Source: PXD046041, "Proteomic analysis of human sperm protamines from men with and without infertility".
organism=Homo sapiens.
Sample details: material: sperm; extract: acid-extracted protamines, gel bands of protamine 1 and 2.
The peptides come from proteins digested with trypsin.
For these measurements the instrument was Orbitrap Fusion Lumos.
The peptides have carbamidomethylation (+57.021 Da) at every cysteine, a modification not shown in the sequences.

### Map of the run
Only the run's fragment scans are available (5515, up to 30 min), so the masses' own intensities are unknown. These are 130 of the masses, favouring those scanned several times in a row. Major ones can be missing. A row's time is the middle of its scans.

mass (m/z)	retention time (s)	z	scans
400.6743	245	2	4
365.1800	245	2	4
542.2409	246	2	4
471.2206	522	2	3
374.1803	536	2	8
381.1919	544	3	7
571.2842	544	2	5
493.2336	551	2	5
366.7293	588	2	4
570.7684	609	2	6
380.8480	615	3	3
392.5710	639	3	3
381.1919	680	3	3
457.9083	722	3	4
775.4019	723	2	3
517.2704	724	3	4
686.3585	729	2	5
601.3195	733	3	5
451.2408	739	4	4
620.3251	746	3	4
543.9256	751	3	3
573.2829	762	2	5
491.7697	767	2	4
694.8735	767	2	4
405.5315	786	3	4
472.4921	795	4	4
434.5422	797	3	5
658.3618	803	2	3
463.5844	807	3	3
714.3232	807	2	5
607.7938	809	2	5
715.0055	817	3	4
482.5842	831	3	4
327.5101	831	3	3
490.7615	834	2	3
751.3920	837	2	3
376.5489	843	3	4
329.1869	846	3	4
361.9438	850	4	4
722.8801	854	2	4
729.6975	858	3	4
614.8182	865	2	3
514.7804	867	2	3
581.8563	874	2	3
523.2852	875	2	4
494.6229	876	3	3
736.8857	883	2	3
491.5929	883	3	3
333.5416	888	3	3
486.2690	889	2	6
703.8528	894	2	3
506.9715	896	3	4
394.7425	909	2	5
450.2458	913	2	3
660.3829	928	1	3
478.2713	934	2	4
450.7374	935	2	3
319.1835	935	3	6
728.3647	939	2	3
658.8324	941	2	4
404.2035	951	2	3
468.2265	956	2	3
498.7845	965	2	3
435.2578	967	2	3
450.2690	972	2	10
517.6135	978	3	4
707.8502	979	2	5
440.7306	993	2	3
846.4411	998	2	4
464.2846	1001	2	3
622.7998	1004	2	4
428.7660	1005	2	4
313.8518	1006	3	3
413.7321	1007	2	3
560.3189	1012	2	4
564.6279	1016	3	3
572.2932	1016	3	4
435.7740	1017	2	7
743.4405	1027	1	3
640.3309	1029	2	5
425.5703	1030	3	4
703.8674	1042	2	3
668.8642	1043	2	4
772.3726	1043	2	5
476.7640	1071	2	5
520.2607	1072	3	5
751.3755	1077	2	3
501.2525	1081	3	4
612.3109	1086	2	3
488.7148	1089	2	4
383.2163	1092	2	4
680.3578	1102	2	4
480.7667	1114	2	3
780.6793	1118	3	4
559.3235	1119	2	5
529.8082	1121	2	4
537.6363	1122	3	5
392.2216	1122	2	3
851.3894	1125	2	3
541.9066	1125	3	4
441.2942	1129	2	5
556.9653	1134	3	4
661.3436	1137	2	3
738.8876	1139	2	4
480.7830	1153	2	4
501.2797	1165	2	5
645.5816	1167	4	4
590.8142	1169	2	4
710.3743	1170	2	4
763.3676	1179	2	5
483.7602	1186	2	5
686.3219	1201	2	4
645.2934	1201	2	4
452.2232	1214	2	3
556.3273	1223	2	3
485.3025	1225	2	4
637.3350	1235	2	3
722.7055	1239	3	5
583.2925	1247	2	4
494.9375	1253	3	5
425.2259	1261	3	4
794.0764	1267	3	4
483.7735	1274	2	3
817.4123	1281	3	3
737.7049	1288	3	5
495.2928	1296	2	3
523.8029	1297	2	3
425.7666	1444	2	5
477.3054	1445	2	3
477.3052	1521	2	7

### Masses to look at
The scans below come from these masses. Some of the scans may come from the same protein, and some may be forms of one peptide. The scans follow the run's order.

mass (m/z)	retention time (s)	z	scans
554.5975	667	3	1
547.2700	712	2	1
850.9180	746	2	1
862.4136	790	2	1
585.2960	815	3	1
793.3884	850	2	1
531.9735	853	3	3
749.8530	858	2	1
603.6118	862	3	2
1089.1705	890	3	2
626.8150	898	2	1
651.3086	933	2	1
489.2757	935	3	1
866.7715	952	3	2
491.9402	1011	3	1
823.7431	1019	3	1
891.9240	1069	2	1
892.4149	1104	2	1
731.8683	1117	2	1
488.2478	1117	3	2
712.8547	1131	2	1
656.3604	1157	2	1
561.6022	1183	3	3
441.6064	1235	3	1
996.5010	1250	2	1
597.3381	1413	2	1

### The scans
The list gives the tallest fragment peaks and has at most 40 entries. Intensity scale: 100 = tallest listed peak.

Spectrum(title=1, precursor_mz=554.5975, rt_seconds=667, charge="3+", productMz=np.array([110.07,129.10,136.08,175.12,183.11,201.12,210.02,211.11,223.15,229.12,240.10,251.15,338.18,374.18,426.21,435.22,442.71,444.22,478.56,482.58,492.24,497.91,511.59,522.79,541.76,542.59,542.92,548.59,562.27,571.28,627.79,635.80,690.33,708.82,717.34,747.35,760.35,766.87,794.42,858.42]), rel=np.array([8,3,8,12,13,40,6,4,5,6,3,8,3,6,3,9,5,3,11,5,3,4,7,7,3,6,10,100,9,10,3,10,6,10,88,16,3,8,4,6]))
Fragment ions: 175.12 (y1 +R); 338.18 (y2 +Y); 562.27 (y4 +SH); 690.33 (y5 +Q); 747.35 (y6 +G); 374.18 (y6++); 442.71 (y7++ +H); 571.28 (y9++ +RT); 635.80 (y10++ +E); 717.34 (y11++ +Y); 478.56 (y11+++); 766.87 (y12++ +V); 511.59 (y12+++); 229.12 (b2 +EV); 708.82 (y11-NH3++); 211.11 (b2-H2O); 541.76 (b9-H2O++); 201.12 (a2); 548.59 (precursor-H2O+++); 110.07 (imm(H)); 136.08 (imm(Y))
Best candidate: EVYERTHGQSHYR
Assignment confidence: 99%
Other possibilities: none in contention
Source protein: Protamine-2 (PRM2, P04554)

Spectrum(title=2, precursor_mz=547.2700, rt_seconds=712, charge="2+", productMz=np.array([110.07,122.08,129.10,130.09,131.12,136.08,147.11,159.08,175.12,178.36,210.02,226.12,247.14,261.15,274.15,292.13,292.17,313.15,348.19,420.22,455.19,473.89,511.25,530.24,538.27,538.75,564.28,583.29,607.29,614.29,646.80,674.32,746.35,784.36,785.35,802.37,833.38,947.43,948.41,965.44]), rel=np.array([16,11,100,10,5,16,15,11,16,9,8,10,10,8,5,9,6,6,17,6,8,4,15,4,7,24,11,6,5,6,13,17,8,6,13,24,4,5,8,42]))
Fragment ions: 147.11 (y1 +K); 261.15 (y2 +N); 348.19 (y3 +S); 511.25 (y4 +Y); 674.32 (y5 +Y); 802.37 (y6 +Q); 965.44 (y7 +Y); 292.17 (b2 +KY); 420.22 (b3 +Q); 583.29 (b4 +Y); 746.35 (b5 +Y); 833.38 (b6 +S); 947.43 (b7 +N); 129.10 (y1-H2O); 130.09 (y1-NH3); 784.36 (y6-H2O); 785.35 (y6-NH3); 948.41 (y7-NH3); 274.15 (b2-H2O); 538.27 (precursor-H2O++); 538.75 (precursor-NH3++); 292.13 (int(YQ)); 455.19 (int(YQY)); 136.08 (imm(Y))
Best candidate: KYQYYSNK
Assignment confidence: 99%
Other possibilities: none in contention
Source protein: Phospholipase A2, membrane associated (PLA2G2A, P14555)

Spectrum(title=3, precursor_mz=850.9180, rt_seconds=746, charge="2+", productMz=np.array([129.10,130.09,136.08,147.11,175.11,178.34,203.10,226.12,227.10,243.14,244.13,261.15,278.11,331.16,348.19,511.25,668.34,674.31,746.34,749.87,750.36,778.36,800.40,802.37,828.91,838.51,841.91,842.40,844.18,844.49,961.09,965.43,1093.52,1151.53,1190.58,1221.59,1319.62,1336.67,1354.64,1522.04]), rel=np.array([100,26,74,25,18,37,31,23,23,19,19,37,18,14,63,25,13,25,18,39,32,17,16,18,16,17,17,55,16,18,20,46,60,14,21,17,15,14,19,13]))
Compared with scan 2, this peptide measures about 607.30 Da heavier. Shared peaks include that scan's y1, y2, y3, y4, y5, y6 and y7. Moved by the same mass: scan 2's b4 to 1190.58 (b9 here).
Fragment ions: 147.11 (y1 +K); 261.15 (y2 +N); 348.19 (y3 +S); 511.25 (y4 +Y); 674.31 (y5 +Y); 802.37 (y6 +Q); 965.43 (y7 +Y); 1093.52 (y8 +K); 668.34 (y10++ +NK); 749.87 (y11++ +Y); 800.40 (y12++ +T); 203.10 (b2 +TT); 1190.58 (b9); 129.10 (y1-H2O); 130.09 (y1-NH3); 243.14 (y2-H2O); 244.13 (y2-NH3); 331.16 (y3-NH3); 175.11 (a2); 841.91 (precursor-H2O++); 842.40 (precursor-NH3++); 278.11 (int(YN)); 136.08 (imm(Y))
Best candidate: TTYNKKYQYYSNK
Assignment confidence: 99%
Other possibilities: none in contention
Source protein: Phospholipase A2, membrane associated (PLA2G2A, P14555)

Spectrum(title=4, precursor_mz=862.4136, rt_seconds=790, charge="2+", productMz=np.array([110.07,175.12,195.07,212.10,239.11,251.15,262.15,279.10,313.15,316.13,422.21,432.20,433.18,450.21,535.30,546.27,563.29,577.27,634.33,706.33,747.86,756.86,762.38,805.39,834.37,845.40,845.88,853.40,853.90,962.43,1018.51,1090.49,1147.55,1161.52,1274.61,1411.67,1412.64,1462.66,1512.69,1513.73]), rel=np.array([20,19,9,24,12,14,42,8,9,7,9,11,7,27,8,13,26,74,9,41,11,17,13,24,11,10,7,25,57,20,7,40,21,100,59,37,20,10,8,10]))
Fragment ions: 175.12 (y1 +R); 262.15 (y2 +S); 577.27 (y4 +PW(+31.99)); 834.37 (y6 +QE); 962.43 (y7 +Q); 1090.49 (y8 +Q); 1161.52 (y9 +A); 1274.61 (y10 +L); 1411.67 (y11 +H); 706.33 (y11++); 756.86 (y12++ +T); 805.39 (y13++ +P); 212.10 (b2 +NP); 313.15 (b3 +T); 450.21 (b4 +H); 563.29 (b5 +L); 634.33 (b6 +A); 762.38 (b7 +Q); 1018.51 (b9 +QQ); 1147.55 (b10 +E); 1462.66 (b12 +PW(+31.99)); 747.86 (y12-H2O++); 195.07 (b2-NH3); 432.20 (b4-H2O); 433.18 (b4-NH3); 546.27 (b5-NH3); 422.21 (a4); 535.30 (a5); 853.40 (precursor-H2O++); 853.90 (precursor-NH3++); 239.11 (int(TH)); 251.15 (int(HL)); 316.13 (int(PW(+31.99))); 110.07 (imm(H))
Best candidate: NPTHLAQQQEPW(+31.99)SR
Assignment confidence: 90%
Other possibilities: none in contention
Source protein: Cilia- and flagella-associated protein 276 (CFAP276, Q5T5A4)

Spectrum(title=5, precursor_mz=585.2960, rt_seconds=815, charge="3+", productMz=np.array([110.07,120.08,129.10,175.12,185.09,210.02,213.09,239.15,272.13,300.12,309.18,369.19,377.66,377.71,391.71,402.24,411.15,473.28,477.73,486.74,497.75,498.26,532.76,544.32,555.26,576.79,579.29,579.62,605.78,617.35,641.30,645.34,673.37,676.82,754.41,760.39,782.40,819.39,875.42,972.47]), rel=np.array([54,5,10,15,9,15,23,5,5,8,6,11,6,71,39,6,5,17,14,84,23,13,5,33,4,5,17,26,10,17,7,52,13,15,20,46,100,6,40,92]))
Fragment ions: 175.12 (y1 +R); 402.24 (y3 +IN); 473.28 (y4 +A); 544.32 (y5 +A); 673.37 (y6 +E); 760.39 (y7 +S); 875.42 (y8 +D); 972.47 (y9 +P); 486.74 (y9++); 555.26 (y10++ +H); 645.34 (b5); 782.40 (b6 +H); 391.71 (b6++); 497.75 (b8++ +PD); 605.78 (b10++ +SE); 641.30 (b11++ +A); 676.82 (b12++ +A); 272.13 (y2-NH3); 477.73 (y9-H2O++); 819.39 (y14-NH3++); 239.15 (b2-NH3); 120.08 (b2-NH3++); 617.35 (a5); 754.41 (a6); 579.29 (precursor-H2O+++); 579.62 (precursor-NH3+++); 185.09 (int(PD-CO)); 213.09 (int(PD)); 300.12 (int(PDS)); 110.07 (imm(H))
Best candidate: VRQNFHPDSEAAINR
Assignment confidence: 99%
Other possibilities: none in contention
Source protein: Ferritin, mitochondrial (FTMT, Q8N4E7)

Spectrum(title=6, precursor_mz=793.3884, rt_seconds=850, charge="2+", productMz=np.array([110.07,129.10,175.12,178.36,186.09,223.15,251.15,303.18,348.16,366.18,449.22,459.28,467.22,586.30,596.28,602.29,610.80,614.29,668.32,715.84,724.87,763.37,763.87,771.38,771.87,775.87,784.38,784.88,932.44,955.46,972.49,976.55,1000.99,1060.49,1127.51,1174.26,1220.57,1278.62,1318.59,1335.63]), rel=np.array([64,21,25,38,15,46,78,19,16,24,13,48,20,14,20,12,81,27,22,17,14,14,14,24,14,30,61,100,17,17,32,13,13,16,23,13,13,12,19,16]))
Fragment ions: 175.12 (y1 +R); 303.18 (y2 +Q); 459.28 (y3 +R); 972.49 (y8); 610.80 (y10++ +TF); 1335.63 (y11 +D); 668.32 (y11++); 724.87 (y12++ +L); 251.15 (b2 +HL); 366.18 (b3 +D); 467.22 (b4 +T); 614.29 (b5 +F); 1127.51 (b10); 955.46 (y8-NH3); 602.29 (y10-NH3++); 1318.59 (y11-NH3); 715.84 (y12-H2O++); 348.16 (b3-H2O); 449.22 (b4-H2O); 596.28 (b5-H2O); 223.15 (a2); 586.30 (a5); 784.38 (precursor-H2O++); 784.88 (precursor-NH3++); 110.07 (imm(H))
Best candidate: HLDTFPTEADRQR
Assignment confidence: 99%
Other possibilities: none in contention
Source protein: Cilia- and flagella-associated protein 77 (CFAP77, Q6ZQR2)

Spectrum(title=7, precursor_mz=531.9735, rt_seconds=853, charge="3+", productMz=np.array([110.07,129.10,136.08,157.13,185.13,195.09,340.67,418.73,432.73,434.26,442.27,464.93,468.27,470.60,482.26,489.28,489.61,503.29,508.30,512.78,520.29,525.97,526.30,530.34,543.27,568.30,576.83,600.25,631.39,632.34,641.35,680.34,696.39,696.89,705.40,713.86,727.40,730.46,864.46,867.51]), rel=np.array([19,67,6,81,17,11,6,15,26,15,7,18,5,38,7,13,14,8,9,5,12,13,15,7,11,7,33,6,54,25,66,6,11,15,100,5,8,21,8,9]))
Fragment ions: 530.34 (y4); 631.39 (y5 +T); 730.46 (y6 +V); 867.51 (y7 +H); 434.26 (y7++); 520.29 (y9++ +GD); 576.83 (y10++ +L); 641.35 (y11++ +E); 705.40 (y12++ +K); 470.60 (y12+++); 508.30 (y13+++ +I); 185.13 (b2 +AI); 442.27 (b4 +KE); 727.40 (b7 +LGD); 864.46 (b8 +H); 432.73 (b8++); 482.26 (b9++ +V); 129.10 (y1-H2O); 632.34 (y11-H2O++); 696.39 (y12-H2O++); 696.89 (y12-NH3++); 157.13 (a2); 525.97 (precursor-H2O+++); 110.07 (imm(H)); 526.30 (precursor-H2O+++ iso1)
Best candidate: AIKELGDHVTNLRK
Assignment confidence: 99%
Other possibilities: none in contention
Source protein: Ferritin heavy chain (FTH1, P02794)

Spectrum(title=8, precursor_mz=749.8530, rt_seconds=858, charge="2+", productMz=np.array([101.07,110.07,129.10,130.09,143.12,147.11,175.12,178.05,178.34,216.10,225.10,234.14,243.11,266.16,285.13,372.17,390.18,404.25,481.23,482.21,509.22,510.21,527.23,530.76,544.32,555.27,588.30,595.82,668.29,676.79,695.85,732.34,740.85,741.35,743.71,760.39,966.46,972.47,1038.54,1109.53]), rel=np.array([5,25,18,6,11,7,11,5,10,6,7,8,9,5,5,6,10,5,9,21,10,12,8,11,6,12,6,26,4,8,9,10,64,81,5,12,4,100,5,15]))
Compared with scan 5, the neutral mass is about 255.17 Da lighter. The peaks in common include scan 5's y1, y5, y7, y9 and y10++. Shifted by that mass: that scan's b5 to 390.18 (b3 here), b6 to 527.23 (b4 here).
Fragment ions: 175.12 (y1 +R); 544.32 (y5); 760.39 (y7 +SE); 972.47 (y9 +PD); 1109.53 (y10 +H); 555.27 (y10++); 243.11 (b2 +QN); 390.18 (b3 +F); 527.23 (b4 +H); 225.10 (b2-H2O); 372.17 (b3-H2O); 509.22 (b4-H2O); 510.21 (b4-NH3); 101.07 (a1); 740.85 (precursor-H2O++); 741.35 (precursor-NH3++); 285.13 (int(FH)); 110.07 (imm(H))
Best candidate: QNFHPDSEAAINR
Assignment confidence: 99%
Other possibilities: none in contention
Source protein: Ferritin, mitochondrial (FTMT, Q8N4E7)

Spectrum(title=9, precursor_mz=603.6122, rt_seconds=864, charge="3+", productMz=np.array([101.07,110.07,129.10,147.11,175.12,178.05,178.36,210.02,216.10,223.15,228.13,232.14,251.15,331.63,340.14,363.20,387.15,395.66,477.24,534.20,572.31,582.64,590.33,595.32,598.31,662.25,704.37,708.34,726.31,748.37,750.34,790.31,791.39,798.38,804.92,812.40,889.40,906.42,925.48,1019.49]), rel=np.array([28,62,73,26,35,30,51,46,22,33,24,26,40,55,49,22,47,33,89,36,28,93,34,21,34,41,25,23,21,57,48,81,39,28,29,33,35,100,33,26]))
Fragment ions: 175.12 (y1 +R); 363.20 (y3 +ST); 477.24 (y4 +N); 590.33 (y5 +L); 704.37 (y6 +N); 791.39 (y7 +S); 906.42 (y8 +D); 1019.49 (y9 +L); 534.20 (b4); 662.25 (b5 +Q); 331.63 (b5++); 790.31 (b6 +Q); 395.66 (b6++); 572.31 (y5-H2O); 889.40 (y8-NH3); 726.31 (b6-CH4SO); 387.15 (b6-NH3++); 228.13 (int(NL)); 101.07 (imm(Q))
Best candidate: DRDM(+15.99)QQLDSNLNSTR
Assignment confidence: 99%
Other possibilities: none in contention
Source protein: Mitochondria-eating protein (SPATA18, Q8TC71)

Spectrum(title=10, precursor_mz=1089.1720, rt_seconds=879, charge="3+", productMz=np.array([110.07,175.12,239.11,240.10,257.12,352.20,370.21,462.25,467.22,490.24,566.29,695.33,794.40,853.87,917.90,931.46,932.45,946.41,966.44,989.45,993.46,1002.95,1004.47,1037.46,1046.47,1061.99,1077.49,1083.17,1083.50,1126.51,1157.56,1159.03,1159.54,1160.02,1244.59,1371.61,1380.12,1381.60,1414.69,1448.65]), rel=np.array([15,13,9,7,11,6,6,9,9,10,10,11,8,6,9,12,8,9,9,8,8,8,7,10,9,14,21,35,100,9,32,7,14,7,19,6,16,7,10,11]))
Fragment ions: 175.12 (y1 +R); 467.22 (y3 +YE); 566.29 (y4 +V); 695.33 (y5 +E); 794.40 (y6 +V); 931.46 (y7 +H); 1157.56 (y9 +PE); 1244.59 (y10 +S); 1414.69 (y12 +GL); 993.46 (y17++); 1061.99 (y18++ +H); 1159.03 (y20++ +GH); 1380.12 (y24++); 1448.65 (y25++ +H); 257.12 (b2 +QQ); 370.21 (b3 +L); 1371.61 (y24-NH3++); 239.11 (b2-H2O); 240.10 (b2-NH3); 352.20 (b3-H2O); 490.24 (b4-NH3); 989.45 (b9-NH3); 1126.51 (b10-NH3); 853.87 (b15-NH3++); 917.90 (b16-NH3++); 946.41 (b17-NH3++); 1002.95 (b18-NH3++); 1046.47 (b19-NH3++); 1083.17 (precursor-H2O+++); 1083.50 (precursor-NH3+++); 110.07 (imm(H)); 1159.54 (y20++ iso1)
Best candidate: QQLHGQEQGHHGQEEQGLSPEHVEVYER
Assignment confidence: 99%
Other possibilities: none in contention
Source protein: Protamine-2 (PRM2, P04554)

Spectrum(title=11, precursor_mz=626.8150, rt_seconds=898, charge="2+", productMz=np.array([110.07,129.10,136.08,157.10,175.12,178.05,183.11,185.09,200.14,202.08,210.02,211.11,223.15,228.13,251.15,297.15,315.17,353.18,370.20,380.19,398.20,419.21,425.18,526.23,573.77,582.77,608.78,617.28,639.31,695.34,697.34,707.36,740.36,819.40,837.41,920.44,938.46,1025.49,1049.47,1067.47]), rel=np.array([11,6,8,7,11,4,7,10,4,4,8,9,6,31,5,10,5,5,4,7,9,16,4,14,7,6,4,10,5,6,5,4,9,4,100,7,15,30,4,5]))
Fragment ions: 175.12 (y1 +R); 425.18 (y3 +SM(+31.99)); 526.23 (y4 +T); 639.31 (y5 +I); 740.36 (y6 +T); 837.41 (y7 +P); 419.21 (y7++); 938.46 (y8 +T); 1025.49 (y9 +S); 228.13 (b2 +LN); 315.17 (b3 +S); 819.40 (y7-H2O); 211.11 (b2-NH3); 297.15 (b3-H2O); 398.20 (b4-H2O); 200.14 (a2); 202.08 (int(NS))
Best candidate: LNSTPTITSM(+31.99)R
Assignment confidence: 90%
Other possibilities: none in contention
Source protein: Cilia- and flagella-associated protein 276 (CFAP276, Q5T5A4)

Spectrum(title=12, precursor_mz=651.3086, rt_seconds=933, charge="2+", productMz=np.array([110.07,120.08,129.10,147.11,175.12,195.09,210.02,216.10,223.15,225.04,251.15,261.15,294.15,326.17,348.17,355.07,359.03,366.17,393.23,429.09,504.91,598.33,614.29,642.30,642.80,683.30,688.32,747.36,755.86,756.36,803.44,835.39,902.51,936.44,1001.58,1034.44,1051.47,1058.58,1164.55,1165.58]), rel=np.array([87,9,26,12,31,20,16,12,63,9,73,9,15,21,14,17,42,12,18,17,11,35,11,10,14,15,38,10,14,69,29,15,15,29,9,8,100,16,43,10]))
Compared with scan 6, the neutral mass is about 284.16 Da lighter. Shared peaks include scan 6's b2, b3, b5 and y1. Shifted by that mass: scan 6's y8 to 688.32 (y6 here), y11 to 1051.47 (y9 here).
Fragment ions: 175.12 (y1 +R); 688.32 (y6); 835.39 (y7 +F); 936.44 (y8 +T); 1051.47 (y9 +D); 1164.55 (y10 +L); 251.15 (b2 +HL); 366.17 (b3 +D); 614.29 (b5 +TF); 1034.44 (y9-NH3); 348.17 (b3-H2O); 223.15 (a2); 642.30 (precursor-H2O++); 642.80 (precursor-NH3++); 110.07 (imm(H)); 120.08 (imm(F))
Best candidate: HLDTFPTEADR
Assignment confidence: 99%
Other possibilities: none in contention
Source protein: Cilia- and flagella-associated protein 77 (CFAP77, Q6ZQR2)

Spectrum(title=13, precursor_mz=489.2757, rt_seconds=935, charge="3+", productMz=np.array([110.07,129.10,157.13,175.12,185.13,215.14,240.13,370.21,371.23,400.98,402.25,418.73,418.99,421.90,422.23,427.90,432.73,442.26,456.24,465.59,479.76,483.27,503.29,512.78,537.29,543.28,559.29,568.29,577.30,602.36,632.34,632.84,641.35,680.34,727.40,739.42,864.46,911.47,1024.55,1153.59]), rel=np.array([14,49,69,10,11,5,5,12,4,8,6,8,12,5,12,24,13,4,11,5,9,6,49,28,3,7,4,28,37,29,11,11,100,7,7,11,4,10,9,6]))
Against scan 7, this peptide measures about 128.09 Da lighter. Recurring here: scan 7's b2, b4, b7, b8 and b8++. Moved by the same mass, divided by the ion's charge: that scan's y4 to 402.25 (y3 here), y5 to 503.29 (y4 here), y6 to 602.36 (y5 here), y7 to 739.42 (y6 here), y7++ to 370.21 (y6++ here).
Fragment ions: 175.12 (y1 +R); 402.25 (y3 +NL); 503.29 (y4 +T); 602.36 (y5 +V); 739.42 (y6 +H); 370.21 (y6++); 911.47 (y8 +GD); 456.24 (y8++); 1024.55 (y9 +L); 512.78 (y9++); 1153.59 (y10 +E); 577.30 (y10++); 641.35 (y11++ +K); 427.90 (y11+++); 465.59 (y12+++ +I); 185.13 (b2 +AI); 442.26 (b4 +KE); 727.40 (b7 +LGD); 864.46 (b8 +H); 432.73 (b8++); 568.29 (y10-H2O++); 632.34 (y11-H2O++); 632.84 (y11-NH3++); 157.13 (a2); 483.27 (precursor-H2O+++); 371.23 (int(IKE)); 110.07 (imm(H))
Best candidate: AIKELGDHVTNLR
Assignment confidence: 99%
Other possibilities: none in contention
Source protein: Ferritin heavy chain (FTH1, P02794)

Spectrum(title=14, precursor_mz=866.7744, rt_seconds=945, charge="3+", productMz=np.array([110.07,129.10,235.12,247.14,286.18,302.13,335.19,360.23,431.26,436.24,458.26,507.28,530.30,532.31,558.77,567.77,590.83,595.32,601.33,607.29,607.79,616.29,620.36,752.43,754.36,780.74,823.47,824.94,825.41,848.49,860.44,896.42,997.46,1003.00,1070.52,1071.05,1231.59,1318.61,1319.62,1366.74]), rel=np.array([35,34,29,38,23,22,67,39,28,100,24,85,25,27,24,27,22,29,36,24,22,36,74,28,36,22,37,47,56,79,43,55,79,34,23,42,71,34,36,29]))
Fragment ions: 754.36 (y7); 896.42 (y9 +AA); 997.46 (y10 +T); 567.77 (y11++ +H); 1231.59 (y12 +P); 616.29 (y12++); 1318.61 (y13 +S); 1070.52 (y21++); 458.26 (b4); 595.32 (b5 +H); 590.83 (b11++); 1366.74 (b13 +VS); 558.77 (y11-H2O++); 607.29 (y12-H2O++); 607.79 (y12-NH3++); 860.44 (precursor-H2O+++); 110.07 (imm(H)); 1319.62 (y13 iso1)
Best candidate: KESIHSIQGSIVSPHTAATNGGYSR isolated at M+1
Assignment confidence: 90%
Other possibilities: none in contention
Source protein: Cilia- and flagella-associated protein 276 (CFAP276, Q5T5A4)

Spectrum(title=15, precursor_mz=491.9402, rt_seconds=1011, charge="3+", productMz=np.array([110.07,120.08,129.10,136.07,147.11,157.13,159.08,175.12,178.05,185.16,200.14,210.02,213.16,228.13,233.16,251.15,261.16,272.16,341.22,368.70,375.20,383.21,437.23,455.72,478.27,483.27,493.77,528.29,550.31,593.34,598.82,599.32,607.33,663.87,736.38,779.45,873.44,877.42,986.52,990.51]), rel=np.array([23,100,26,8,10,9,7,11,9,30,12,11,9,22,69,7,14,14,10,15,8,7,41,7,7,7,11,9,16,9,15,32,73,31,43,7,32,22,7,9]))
Fragment ions: 175.12 (y1 +R); 528.29 (y5); 599.32 (y6 +A); 736.38 (y7 +H); 368.70 (y7++); 873.44 (y8 +H); 437.23 (y8++); 986.52 (y9 +I); 493.77 (y9++); 550.31 (y10++ +L); 607.33 (y11++ +N); 663.87 (y12++ +L); 261.16 (b2 +FL); 375.20 (b3 +N); 598.82 (y11-NH3++); 233.16 (a2); 200.14 (int(LN-CO)); 228.13 (int(LN)); 251.15 (int(IH)); 341.22 (int(LNL)); 478.27 (int(NLIH)); 110.07 (imm(H)); 120.08 (imm(F))
Best candidate: FLNLIHHAAQGPR
Assignment confidence: 99%
Other possibilities: none in contention
Source protein: Cilia- and flagella-associated protein 144 (CFAP144, A6NL82)

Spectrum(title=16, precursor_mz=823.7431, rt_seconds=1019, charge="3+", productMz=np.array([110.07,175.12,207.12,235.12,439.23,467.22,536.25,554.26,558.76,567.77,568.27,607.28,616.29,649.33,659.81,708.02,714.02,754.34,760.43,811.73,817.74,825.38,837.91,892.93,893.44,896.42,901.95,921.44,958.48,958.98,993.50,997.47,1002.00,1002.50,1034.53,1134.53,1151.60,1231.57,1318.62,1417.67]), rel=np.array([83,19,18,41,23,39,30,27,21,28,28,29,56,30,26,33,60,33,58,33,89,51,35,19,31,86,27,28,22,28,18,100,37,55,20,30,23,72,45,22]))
Fragment ions: 175.12 (y1 +R); 754.34 (y7); 825.38 (y8 +A); 896.42 (y9 +A); 997.47 (y10 +T); 1134.53 (y11 +H); 567.77 (y11++); 1231.57 (y12 +P); 616.29 (y12++); 1318.62 (y13 +S); 659.81 (y13++); 1417.67 (y14 +V); 837.91 (y17++ +GSI); 901.95 (y18++ +Q); 958.48 (y19++ +I); 1002.00 (y20++ +S); 714.02 (y21+++ +H); 467.22 (b4); 554.26 (b5 +S); 1151.60 (b11); 558.76 (y11-H2O++); 607.28 (y12-H2O++); 892.93 (y18-H2O++); 893.44 (y18-NH3++); 993.50 (y20-NH3++); 536.25 (b5-H2O); 649.33 (b6-H2O); 921.44 (b9-H2O); 1034.53 (b10-H2O); 439.23 (a4); 817.74 (precursor-H2O+++); 207.12 (int(PH-CO)); 235.12 (int(PH)); 110.07 (imm(H)); 958.98 (y19++ iso1); 1002.50 (y20++ iso1)
Best candidate: ESIHSIQGSIVSPHTAATNGGYSR
Assignment confidence: 99%
Other possibilities: none in contention
Source protein: Cilia- and flagella-associated protein 276 (CFAP276, Q5T5A4)

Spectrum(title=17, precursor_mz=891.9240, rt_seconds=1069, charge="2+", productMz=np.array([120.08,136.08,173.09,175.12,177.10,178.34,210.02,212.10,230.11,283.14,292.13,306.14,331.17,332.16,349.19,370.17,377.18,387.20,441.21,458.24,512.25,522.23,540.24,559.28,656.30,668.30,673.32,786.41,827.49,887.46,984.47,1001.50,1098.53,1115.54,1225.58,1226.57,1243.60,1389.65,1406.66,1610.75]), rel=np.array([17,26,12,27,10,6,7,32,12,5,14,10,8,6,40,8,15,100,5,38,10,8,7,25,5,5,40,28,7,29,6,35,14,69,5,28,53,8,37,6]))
Fragment ions: 175.12 (y1 +R); 387.20 (y3 +PD); 458.24 (y4 +A); 559.28 (y5 +T); 673.32 (y6 +N); 786.41 (y7 +L); 887.46 (y8 +T); 1001.50 (y9 +N); 1115.54 (y10 +N); 1243.60 (y11 +Q); 1406.66 (y12 +Y); 1610.75 (y14 +GF); 173.09 (b2 +AT); 230.11 (b3 +G); 377.18 (b4 +F); 540.24 (b5 +Y); 668.30 (b6 +Q); 370.17 (y3-NH3); 441.21 (y4-NH3); 656.30 (y6-NH3); 984.47 (y9-NH3); 1098.53 (y10-NH3); 1225.58 (y11-H2O); 1226.57 (y11-NH3); 1389.65 (y12-NH3); 212.10 (b3-H2O); 522.23 (b5-H2O); 349.19 (a4); 512.25 (a5); 292.13 (int(YQ)); 306.14 (int(TGF)); 120.08 (imm(F)); 136.08 (imm(Y))
Best candidate: ATGFYQNNTLNTAPDR
Assignment confidence: 99%
Other possibilities: none in contention
Source protein: Piercer of microtubule wall 2 protein (PIERCE2, H3BRN8)

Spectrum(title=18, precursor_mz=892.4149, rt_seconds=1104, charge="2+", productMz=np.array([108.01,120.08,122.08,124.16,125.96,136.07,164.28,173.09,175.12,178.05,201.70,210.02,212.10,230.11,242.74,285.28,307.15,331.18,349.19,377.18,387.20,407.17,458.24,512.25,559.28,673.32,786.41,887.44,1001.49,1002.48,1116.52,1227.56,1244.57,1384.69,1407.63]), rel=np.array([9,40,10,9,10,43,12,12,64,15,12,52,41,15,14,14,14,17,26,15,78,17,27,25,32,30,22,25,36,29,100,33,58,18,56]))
Relative to scan 17, this peptide measures about 0.98 Da heavier. Recurring here: scan 17's y1, y3, y4, y5, y6, y7, y8 and y9. Moved by the same mass: scan 17's y10 to 1116.52, y11 to 1244.57, y12 to 1407.63.
Fragment ions: 175.12 (y1 +R); 387.20 (y3 +PD); 458.24 (y4 +A); 559.28 (y5 +T); 673.32 (y6 +N); 786.41 (y7 +L); 887.44 (y8 +T); 1001.49 (y9 +N); 1116.52 (y10 +N(+0.98)); 1244.57 (y11 +Q); 1407.63 (y12 +Y); 173.09 (b2 +AT); 230.11 (b3 +G); 377.18 (b4 +F); 1227.56 (y11-NH3); 212.10 (b3-H2O); 349.19 (a4); 120.08 (imm(F)); 136.07 (imm(Y))
Best candidate: ATGFYQN(+0.98)NTLNTAPDR
Assignment confidence: 75%
Other possibilities: ATGFYQNN(+0.98)TLNTAPDR - 25%
Source protein: Piercer of microtubule wall 2 protein (PIERCE2, H3BRN8)

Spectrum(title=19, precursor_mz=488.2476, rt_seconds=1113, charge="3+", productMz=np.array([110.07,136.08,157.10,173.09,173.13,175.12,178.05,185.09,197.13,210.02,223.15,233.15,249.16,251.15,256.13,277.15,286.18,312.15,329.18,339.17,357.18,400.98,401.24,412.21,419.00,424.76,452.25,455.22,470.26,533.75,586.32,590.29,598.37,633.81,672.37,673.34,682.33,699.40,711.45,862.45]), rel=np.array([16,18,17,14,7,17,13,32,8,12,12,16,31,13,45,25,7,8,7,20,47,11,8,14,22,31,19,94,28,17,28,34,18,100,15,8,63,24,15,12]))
Fragment ions: 175.12 (y1 +R); 412.21 (y6++); 533.75 (y8++ +QD); 590.29 (y9++ +L); 633.81 (y10++ +S); 682.33 (y11++ +P); 455.22 (y11+++); 197.13 (b2 +VP); 329.18 (int(SLQ)); 357.18 (int(LQD))
Best candidate: VPSLQDTFDRER
Assignment confidence: 99%
Other possibilities: none in contention
Source protein: Mitochondria-eating protein (SPATA18, Q8TC71)

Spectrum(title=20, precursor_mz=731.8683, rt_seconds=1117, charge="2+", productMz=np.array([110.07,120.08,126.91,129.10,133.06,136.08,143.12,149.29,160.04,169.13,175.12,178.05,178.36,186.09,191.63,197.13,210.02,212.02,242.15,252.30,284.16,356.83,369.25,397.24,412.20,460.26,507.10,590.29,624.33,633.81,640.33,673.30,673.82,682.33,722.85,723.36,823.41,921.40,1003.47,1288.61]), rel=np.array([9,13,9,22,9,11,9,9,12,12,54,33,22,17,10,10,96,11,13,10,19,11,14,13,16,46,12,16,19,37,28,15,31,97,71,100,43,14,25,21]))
Same neutral mass as scan 19, at another charge and at about the same time. Shared peaks include scan 19's b2, y1, y6++, y9++, y10++ and y11++.
Fragment ions: 175.12 (y1 +R); 460.26 (y3 +RE); 823.41 (y6 +TFD); 412.20 (y6++); 590.29 (y9++ +LQD); 633.81 (y10++ +S); 682.33 (y11++ +P); 197.13 (b2 +VP); 284.16 (b3 +S); 397.24 (b4 +L); 640.33 (b6 +QD); 1003.47 (b9 +TFD); 1288.61 (b11 +RE); 921.40 (y7-NH3); 673.82 (y11-NH3++); 169.13 (a2); 369.25 (a4); 722.85 (precursor-H2O++); 723.36 (precursor-NH3++); 242.15 (int(LQ)); 120.08 (imm(F))
Best candidate: VPSLQDTFDRER
Assignment confidence: 99%
Other possibilities: none in contention
Source protein: Mitochondria-eating protein (SPATA18, Q8TC71)

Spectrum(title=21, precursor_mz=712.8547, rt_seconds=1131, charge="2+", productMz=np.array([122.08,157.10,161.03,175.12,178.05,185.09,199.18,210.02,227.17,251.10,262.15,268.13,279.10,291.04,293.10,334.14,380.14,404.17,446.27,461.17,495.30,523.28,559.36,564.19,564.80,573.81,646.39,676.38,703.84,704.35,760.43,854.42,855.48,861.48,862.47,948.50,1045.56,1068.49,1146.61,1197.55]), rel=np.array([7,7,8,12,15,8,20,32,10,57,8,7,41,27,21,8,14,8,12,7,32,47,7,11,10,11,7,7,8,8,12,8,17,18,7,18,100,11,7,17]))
Fragment ions: 175.12 (y1 +R); 262.15 (y2 +S); 446.27 (y4 +AL); 559.36 (y5 +L); 646.39 (y6 +S); 760.43 (y7 +N); 861.48 (y8 +T); 948.50 (y9 +S); 1045.56 (y10 +P); 523.28 (y10++); 1146.61 (y11 +T); 573.81 (y11++); 279.10 (b2 +DY); 380.14 (b3 +T); 564.80 (y11-H2O++); 251.10 (a2); 703.84 (precursor-H2O++); 157.10 (int(PS-CO)); 185.09 (int(PS))
Best candidate: DYTPSTNSLALSR
Assignment confidence: 99%
Other possibilities: none in contention
Source protein: Isoform 2 of Testis-expressed basic protein 1 (TSBP1, Q5SRN2-2) (or a close relative)

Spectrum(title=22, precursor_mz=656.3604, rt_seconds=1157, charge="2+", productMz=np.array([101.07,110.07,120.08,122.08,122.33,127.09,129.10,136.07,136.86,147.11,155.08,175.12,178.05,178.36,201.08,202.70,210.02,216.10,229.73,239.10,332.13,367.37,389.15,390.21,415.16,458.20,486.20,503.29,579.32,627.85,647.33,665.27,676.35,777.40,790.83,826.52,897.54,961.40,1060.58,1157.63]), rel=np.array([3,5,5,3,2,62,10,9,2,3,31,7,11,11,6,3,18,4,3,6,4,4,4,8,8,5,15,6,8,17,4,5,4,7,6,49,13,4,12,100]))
Fragment ions: 175.12 (y1 +R); 390.21 (y3 +SQ); 503.29 (y4 +I); 826.52 (y7 +PII); 897.54 (y8 +A); 1060.58 (y9 +M(+31.99)); 1157.63 (y10 +P); 579.32 (y10++); 627.85 (y11++ +P); 155.08 (b2 +GP); 415.16 (b4 +PM(+31.99)); 486.20 (b5 +A); 127.09 (a2); 216.10 (int(SQ)); 332.13 (int(PM(+31.99)A)); 101.07 (imm(Q))
Best candidate: GPPM(+31.99)APIIISQR
Assignment confidence: 90%
Other possibilities: none in contention
Source protein: Isoform 2 of Testis-expressed basic protein 1 (TSBP1, Q5SRN2-2) (or a close relative)

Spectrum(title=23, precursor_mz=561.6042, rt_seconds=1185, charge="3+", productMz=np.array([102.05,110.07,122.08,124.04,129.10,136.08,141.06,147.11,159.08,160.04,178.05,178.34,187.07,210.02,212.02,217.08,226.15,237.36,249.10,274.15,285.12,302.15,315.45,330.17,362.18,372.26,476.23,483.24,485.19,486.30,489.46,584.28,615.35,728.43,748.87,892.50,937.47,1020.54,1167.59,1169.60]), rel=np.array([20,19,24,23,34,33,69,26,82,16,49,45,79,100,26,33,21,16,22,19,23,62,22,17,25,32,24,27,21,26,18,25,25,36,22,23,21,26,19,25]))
Fragment ions: 147.11 (y1 +K); 372.26 (y3 +PK); 486.30 (y4 +N); 615.35 (y5 +E); 728.43 (y6 +L); 1020.54 (y8 +EY); 1167.59 (y9 +M(+15.99)); 584.28 (y9++); 748.87 (y12++ +DTL); 187.07 (b2 +GE); 129.10 (y1-H2O); 159.08 (a2); 330.17 (int(DTL)); 102.05 (imm(E)); 136.08 (imm(Y))
Best candidate: GEDTLM(+15.99)EYLENPKK
Assignment confidence: 99%
Other possibilities: none in contention
Source protein: Cytochrome c (CYCS, P99999)

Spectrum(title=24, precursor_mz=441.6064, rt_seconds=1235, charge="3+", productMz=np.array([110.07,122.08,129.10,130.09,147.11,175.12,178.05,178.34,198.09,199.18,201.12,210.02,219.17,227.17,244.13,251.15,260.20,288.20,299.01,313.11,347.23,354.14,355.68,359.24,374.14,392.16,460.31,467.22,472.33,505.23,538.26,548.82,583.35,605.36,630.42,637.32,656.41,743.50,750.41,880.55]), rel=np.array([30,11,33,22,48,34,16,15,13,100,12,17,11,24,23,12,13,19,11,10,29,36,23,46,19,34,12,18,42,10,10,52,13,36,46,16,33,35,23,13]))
Fragment ions: 147.11 (y1 +K); 260.20 (y2 +I); 347.23 (y3 +S); 460.31 (y4 +I); 630.42 (y6 +AV); 743.50 (y7 +L); 880.55 (y8 +H); 548.82 (y10++ +SE); 605.36 (y11++ +I); 227.17 (b2 +II); 129.10 (y1-H2O); 130.09 (y1-NH3); 199.18 (a2); 201.12 (int(IS)); 251.15 (int(HL)); 354.14 (int(SEH)); 467.22 (int(ISEH)); 110.07 (imm(H))
Best candidate: IISEHLAVISIK
Assignment confidence: 99%
Other possibilities: none in contention
Source protein: Fibrous sheath-interacting protein 2 (FSIP2, Q5CZC0)

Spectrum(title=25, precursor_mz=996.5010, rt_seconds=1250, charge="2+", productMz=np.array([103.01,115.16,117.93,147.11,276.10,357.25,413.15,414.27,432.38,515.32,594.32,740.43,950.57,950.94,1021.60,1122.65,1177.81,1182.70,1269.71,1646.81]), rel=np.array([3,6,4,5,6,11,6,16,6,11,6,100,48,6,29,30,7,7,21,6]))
Fragment ions: 147.11 (y1 +K); 357.25 (y3 +PI); 414.27 (y4 +G); 515.32 (y5 +T); 740.43 (y8 +PGA); 950.57 (y10 +PI); 1021.60 (y11 +A); 1122.65 (y12 +T); 1269.71 (y13 +F); 276.10 (int(M(+15.99)Q))
Best candidate: TAGAM(+15.99)M(+15.99)QFTAPIPGATGPIK
Assignment confidence: 90%
Other possibilities: none in contention
Source protein: Isoform 2 of Testis-expressed basic protein 1 (TSBP1, Q5SRN2-2) (or a close relative)

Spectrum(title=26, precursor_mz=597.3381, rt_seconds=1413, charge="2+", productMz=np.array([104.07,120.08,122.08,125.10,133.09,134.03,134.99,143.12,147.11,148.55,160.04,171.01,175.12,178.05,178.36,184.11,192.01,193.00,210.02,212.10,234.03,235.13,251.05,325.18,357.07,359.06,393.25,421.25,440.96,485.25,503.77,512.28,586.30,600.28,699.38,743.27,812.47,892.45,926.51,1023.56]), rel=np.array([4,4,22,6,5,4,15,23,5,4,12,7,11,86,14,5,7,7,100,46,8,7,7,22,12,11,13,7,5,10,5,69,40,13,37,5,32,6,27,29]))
Fragment ions: 175.12 (y1 +R); 485.25 (y3 +FY); 586.30 (y4 +T); 699.38 (y5 +L); 812.47 (y6 +L); 926.51 (y7 +N); 1023.56 (y8 +P); 512.28 (y8++); 503.77 (y8-NH3++); 143.12 (a2); 325.18 (int(LPN)); 120.08 (imm(F))
Best candidate: GLPNLLTFYR
Assignment confidence: 99%
Other possibilities: none in contention
Source protein: Spermatogenesis-associated protein 3 (SPATA3, Q8NHX4)

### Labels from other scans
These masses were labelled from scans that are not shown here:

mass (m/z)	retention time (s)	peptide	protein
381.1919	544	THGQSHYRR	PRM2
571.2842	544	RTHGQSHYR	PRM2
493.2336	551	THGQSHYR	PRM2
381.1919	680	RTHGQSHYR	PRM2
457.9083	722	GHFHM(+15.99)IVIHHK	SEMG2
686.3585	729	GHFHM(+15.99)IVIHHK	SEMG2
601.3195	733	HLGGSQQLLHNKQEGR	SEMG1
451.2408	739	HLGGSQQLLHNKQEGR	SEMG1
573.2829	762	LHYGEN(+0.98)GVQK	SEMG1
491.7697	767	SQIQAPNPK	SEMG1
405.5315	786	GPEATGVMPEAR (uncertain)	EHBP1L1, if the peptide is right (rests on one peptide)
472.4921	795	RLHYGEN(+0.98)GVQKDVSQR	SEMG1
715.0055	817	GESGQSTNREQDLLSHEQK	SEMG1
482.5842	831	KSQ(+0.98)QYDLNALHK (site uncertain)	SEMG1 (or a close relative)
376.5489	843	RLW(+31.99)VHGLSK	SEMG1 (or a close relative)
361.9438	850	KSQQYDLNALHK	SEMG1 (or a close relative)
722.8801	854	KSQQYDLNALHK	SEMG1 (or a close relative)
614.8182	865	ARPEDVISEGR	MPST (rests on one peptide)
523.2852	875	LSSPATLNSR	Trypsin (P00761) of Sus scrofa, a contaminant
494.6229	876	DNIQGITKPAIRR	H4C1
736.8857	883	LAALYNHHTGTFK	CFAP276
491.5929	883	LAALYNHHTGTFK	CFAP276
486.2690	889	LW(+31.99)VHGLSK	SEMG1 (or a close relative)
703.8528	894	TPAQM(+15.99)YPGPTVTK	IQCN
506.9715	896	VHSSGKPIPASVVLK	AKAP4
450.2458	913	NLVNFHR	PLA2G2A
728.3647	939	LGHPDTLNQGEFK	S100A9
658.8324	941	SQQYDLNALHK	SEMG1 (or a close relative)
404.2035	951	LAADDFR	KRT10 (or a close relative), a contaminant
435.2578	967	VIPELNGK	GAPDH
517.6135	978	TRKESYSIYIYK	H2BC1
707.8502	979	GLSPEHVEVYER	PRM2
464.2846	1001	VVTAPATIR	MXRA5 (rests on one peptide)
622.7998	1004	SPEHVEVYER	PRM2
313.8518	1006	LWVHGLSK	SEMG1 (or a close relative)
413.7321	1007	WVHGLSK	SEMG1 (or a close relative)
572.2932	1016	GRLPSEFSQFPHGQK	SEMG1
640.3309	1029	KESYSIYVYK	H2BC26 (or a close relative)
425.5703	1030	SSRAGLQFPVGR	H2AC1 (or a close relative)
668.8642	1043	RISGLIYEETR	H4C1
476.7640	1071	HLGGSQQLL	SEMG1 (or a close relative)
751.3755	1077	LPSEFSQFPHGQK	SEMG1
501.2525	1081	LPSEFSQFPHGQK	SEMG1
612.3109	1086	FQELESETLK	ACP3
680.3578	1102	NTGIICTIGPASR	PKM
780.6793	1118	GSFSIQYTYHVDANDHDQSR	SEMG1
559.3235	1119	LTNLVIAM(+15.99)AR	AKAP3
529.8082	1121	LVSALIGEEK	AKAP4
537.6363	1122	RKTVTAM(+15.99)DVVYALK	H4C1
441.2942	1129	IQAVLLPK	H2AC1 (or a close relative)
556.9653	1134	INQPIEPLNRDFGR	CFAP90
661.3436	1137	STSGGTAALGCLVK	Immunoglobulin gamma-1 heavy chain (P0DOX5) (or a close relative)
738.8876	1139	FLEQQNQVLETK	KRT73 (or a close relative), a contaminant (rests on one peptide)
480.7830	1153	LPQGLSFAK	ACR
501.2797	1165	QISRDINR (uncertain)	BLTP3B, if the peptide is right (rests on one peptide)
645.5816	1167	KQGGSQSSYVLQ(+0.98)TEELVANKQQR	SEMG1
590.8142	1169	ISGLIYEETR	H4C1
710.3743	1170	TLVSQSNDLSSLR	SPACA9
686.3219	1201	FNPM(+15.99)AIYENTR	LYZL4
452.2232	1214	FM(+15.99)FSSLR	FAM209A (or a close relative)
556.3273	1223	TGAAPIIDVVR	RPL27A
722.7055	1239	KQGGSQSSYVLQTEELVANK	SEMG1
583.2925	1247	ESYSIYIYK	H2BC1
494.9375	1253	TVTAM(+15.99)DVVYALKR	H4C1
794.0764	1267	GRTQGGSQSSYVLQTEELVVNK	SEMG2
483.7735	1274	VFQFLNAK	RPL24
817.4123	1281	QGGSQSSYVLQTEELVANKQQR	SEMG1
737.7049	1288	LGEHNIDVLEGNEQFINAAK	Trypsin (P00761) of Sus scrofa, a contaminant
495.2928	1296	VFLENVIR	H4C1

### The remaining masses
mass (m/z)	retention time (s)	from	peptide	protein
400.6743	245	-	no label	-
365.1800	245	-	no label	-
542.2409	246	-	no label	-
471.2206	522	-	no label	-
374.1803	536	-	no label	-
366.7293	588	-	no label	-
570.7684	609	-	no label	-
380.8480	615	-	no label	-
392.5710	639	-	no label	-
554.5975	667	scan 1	EVYERTHGQSHYR	PRM2
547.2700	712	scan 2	KYQYYSNK	PLA2G2A
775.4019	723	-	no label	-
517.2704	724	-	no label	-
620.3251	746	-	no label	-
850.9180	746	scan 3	TTYNKKYQYYSNK	PLA2G2A
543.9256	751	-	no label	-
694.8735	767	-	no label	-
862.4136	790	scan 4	NPTHLAQQQEPW(+31.99)SR	CFAP276
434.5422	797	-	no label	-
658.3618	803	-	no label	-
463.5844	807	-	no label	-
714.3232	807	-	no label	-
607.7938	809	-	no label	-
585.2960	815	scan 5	VRQNFHPDSEAAINR	FTMT
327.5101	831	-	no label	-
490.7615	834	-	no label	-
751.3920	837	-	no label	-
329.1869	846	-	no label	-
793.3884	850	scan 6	HLDTFPTEADRQR	CFAP77
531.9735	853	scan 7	AIKELGDHVTNLRK	FTH1
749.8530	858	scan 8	QNFHPDSEAAINR	FTMT
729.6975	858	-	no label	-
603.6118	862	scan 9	DRDM(+15.99)QQLDSNLNSTR	SPATA18
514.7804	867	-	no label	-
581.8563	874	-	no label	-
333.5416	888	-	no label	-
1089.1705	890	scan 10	QQLHGQEQGHHGQEEQGLSPEHVEVYER	PRM2
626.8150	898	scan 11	LNSTPTITSM(+31.99)R	CFAP276
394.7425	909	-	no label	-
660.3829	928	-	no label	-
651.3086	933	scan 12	HLDTFPTEADR	CFAP77
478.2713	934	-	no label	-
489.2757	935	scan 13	AIKELGDHVTNLR	FTH1
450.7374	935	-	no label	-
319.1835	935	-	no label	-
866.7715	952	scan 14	KESIHSIQGSIVSPHTAATNGGYSR isolated at M+1	CFAP276
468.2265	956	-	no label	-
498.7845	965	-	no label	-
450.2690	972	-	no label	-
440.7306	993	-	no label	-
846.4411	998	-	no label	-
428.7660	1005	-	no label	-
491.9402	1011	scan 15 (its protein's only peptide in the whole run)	FLNLIHHAAQGPR	CFAP144 (rests on one peptide)
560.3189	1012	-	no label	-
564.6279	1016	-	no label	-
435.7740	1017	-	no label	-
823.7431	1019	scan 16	ESIHSIQGSIVSPHTAATNGGYSR	CFAP276
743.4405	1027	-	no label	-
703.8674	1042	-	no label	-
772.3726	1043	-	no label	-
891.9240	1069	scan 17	ATGFYQNNTLNTAPDR	PIERCE2
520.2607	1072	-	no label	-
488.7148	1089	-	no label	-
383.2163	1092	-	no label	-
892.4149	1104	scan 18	ATGFYQN(+0.98)NTLNTAPDR (site uncertain)	PIERCE2
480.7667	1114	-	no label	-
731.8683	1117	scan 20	VPSLQDTFDRER	SPATA18
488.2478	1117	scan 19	VPSLQDTFDRER	SPATA18
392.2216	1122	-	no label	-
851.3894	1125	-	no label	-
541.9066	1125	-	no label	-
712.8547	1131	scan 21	DYTPSTNSLALSR	TSBP1 (or a close relative)
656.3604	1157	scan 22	GPPM(+31.99)APIIISQR	TSBP1 (or a close relative)
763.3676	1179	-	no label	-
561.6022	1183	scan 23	GEDTLM(+15.99)EYLENPKK	CYCS
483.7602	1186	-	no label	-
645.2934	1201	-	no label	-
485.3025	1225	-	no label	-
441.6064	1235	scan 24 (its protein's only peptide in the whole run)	IISEHLAVISIK	FSIP2 (rests on one peptide)
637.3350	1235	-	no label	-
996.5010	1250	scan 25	TAGAM(+15.99)M(+15.99)QFTAPIPGATGPIK	TSBP1 (or a close relative)
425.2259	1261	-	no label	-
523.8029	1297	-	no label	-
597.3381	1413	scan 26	GLPNLLTFYR	SPATA3
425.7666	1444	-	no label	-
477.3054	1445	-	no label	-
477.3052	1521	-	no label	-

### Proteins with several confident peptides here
- Scans 1 and 10: 2 peptides of Protamine-2 (PRM2, P04554). These scans cover residues 19-54 of its 102 residues.
- Scans 2 and 3: 2 peptides of Phospholipase A2, membrane associated (PLA2G2A, P14555). These scans cover residues 123-135 of its 144 residues.
- Scans 4, 11, 14 and 16: 4 peptides of Cilia- and flagella-associated protein 276 (CFAP276, Q5T5A4). These scans cover residues 33-57 and 136-160 of its 169 residues.
- Scans 5 and 8: 2 peptides of Ferritin, mitochondrial (FTMT, Q8N4E7). These scans cover residues 68-82 of its 242 residues.
- Scans 6 and 12: 2 peptides of Cilia- and flagella-associated protein 77 (CFAP77, Q6ZQR2). These scans cover residues 284-296 of its 320 residues.
- Scans 7 and 13: 2 peptides of Ferritin heavy chain (FTH1, P02794). These scans cover residues 145-158 of its 183 residues.
- Scans 9, 19 and 20: 2 peptides of Mitochondria-eating protein (SPATA18, Q8TC71). These scans cover residues 99-110 and 118-132 of its 538 residues.
- Scans 21, 22 and 25: 3 peptides of Isoform 2 of Testis-expressed basic protein 1 (TSBP1, Q5SRN2-2). These scans cover residues 78-90, 116-135 and 172-183 of its 562 residues. Each could also come from a close relative.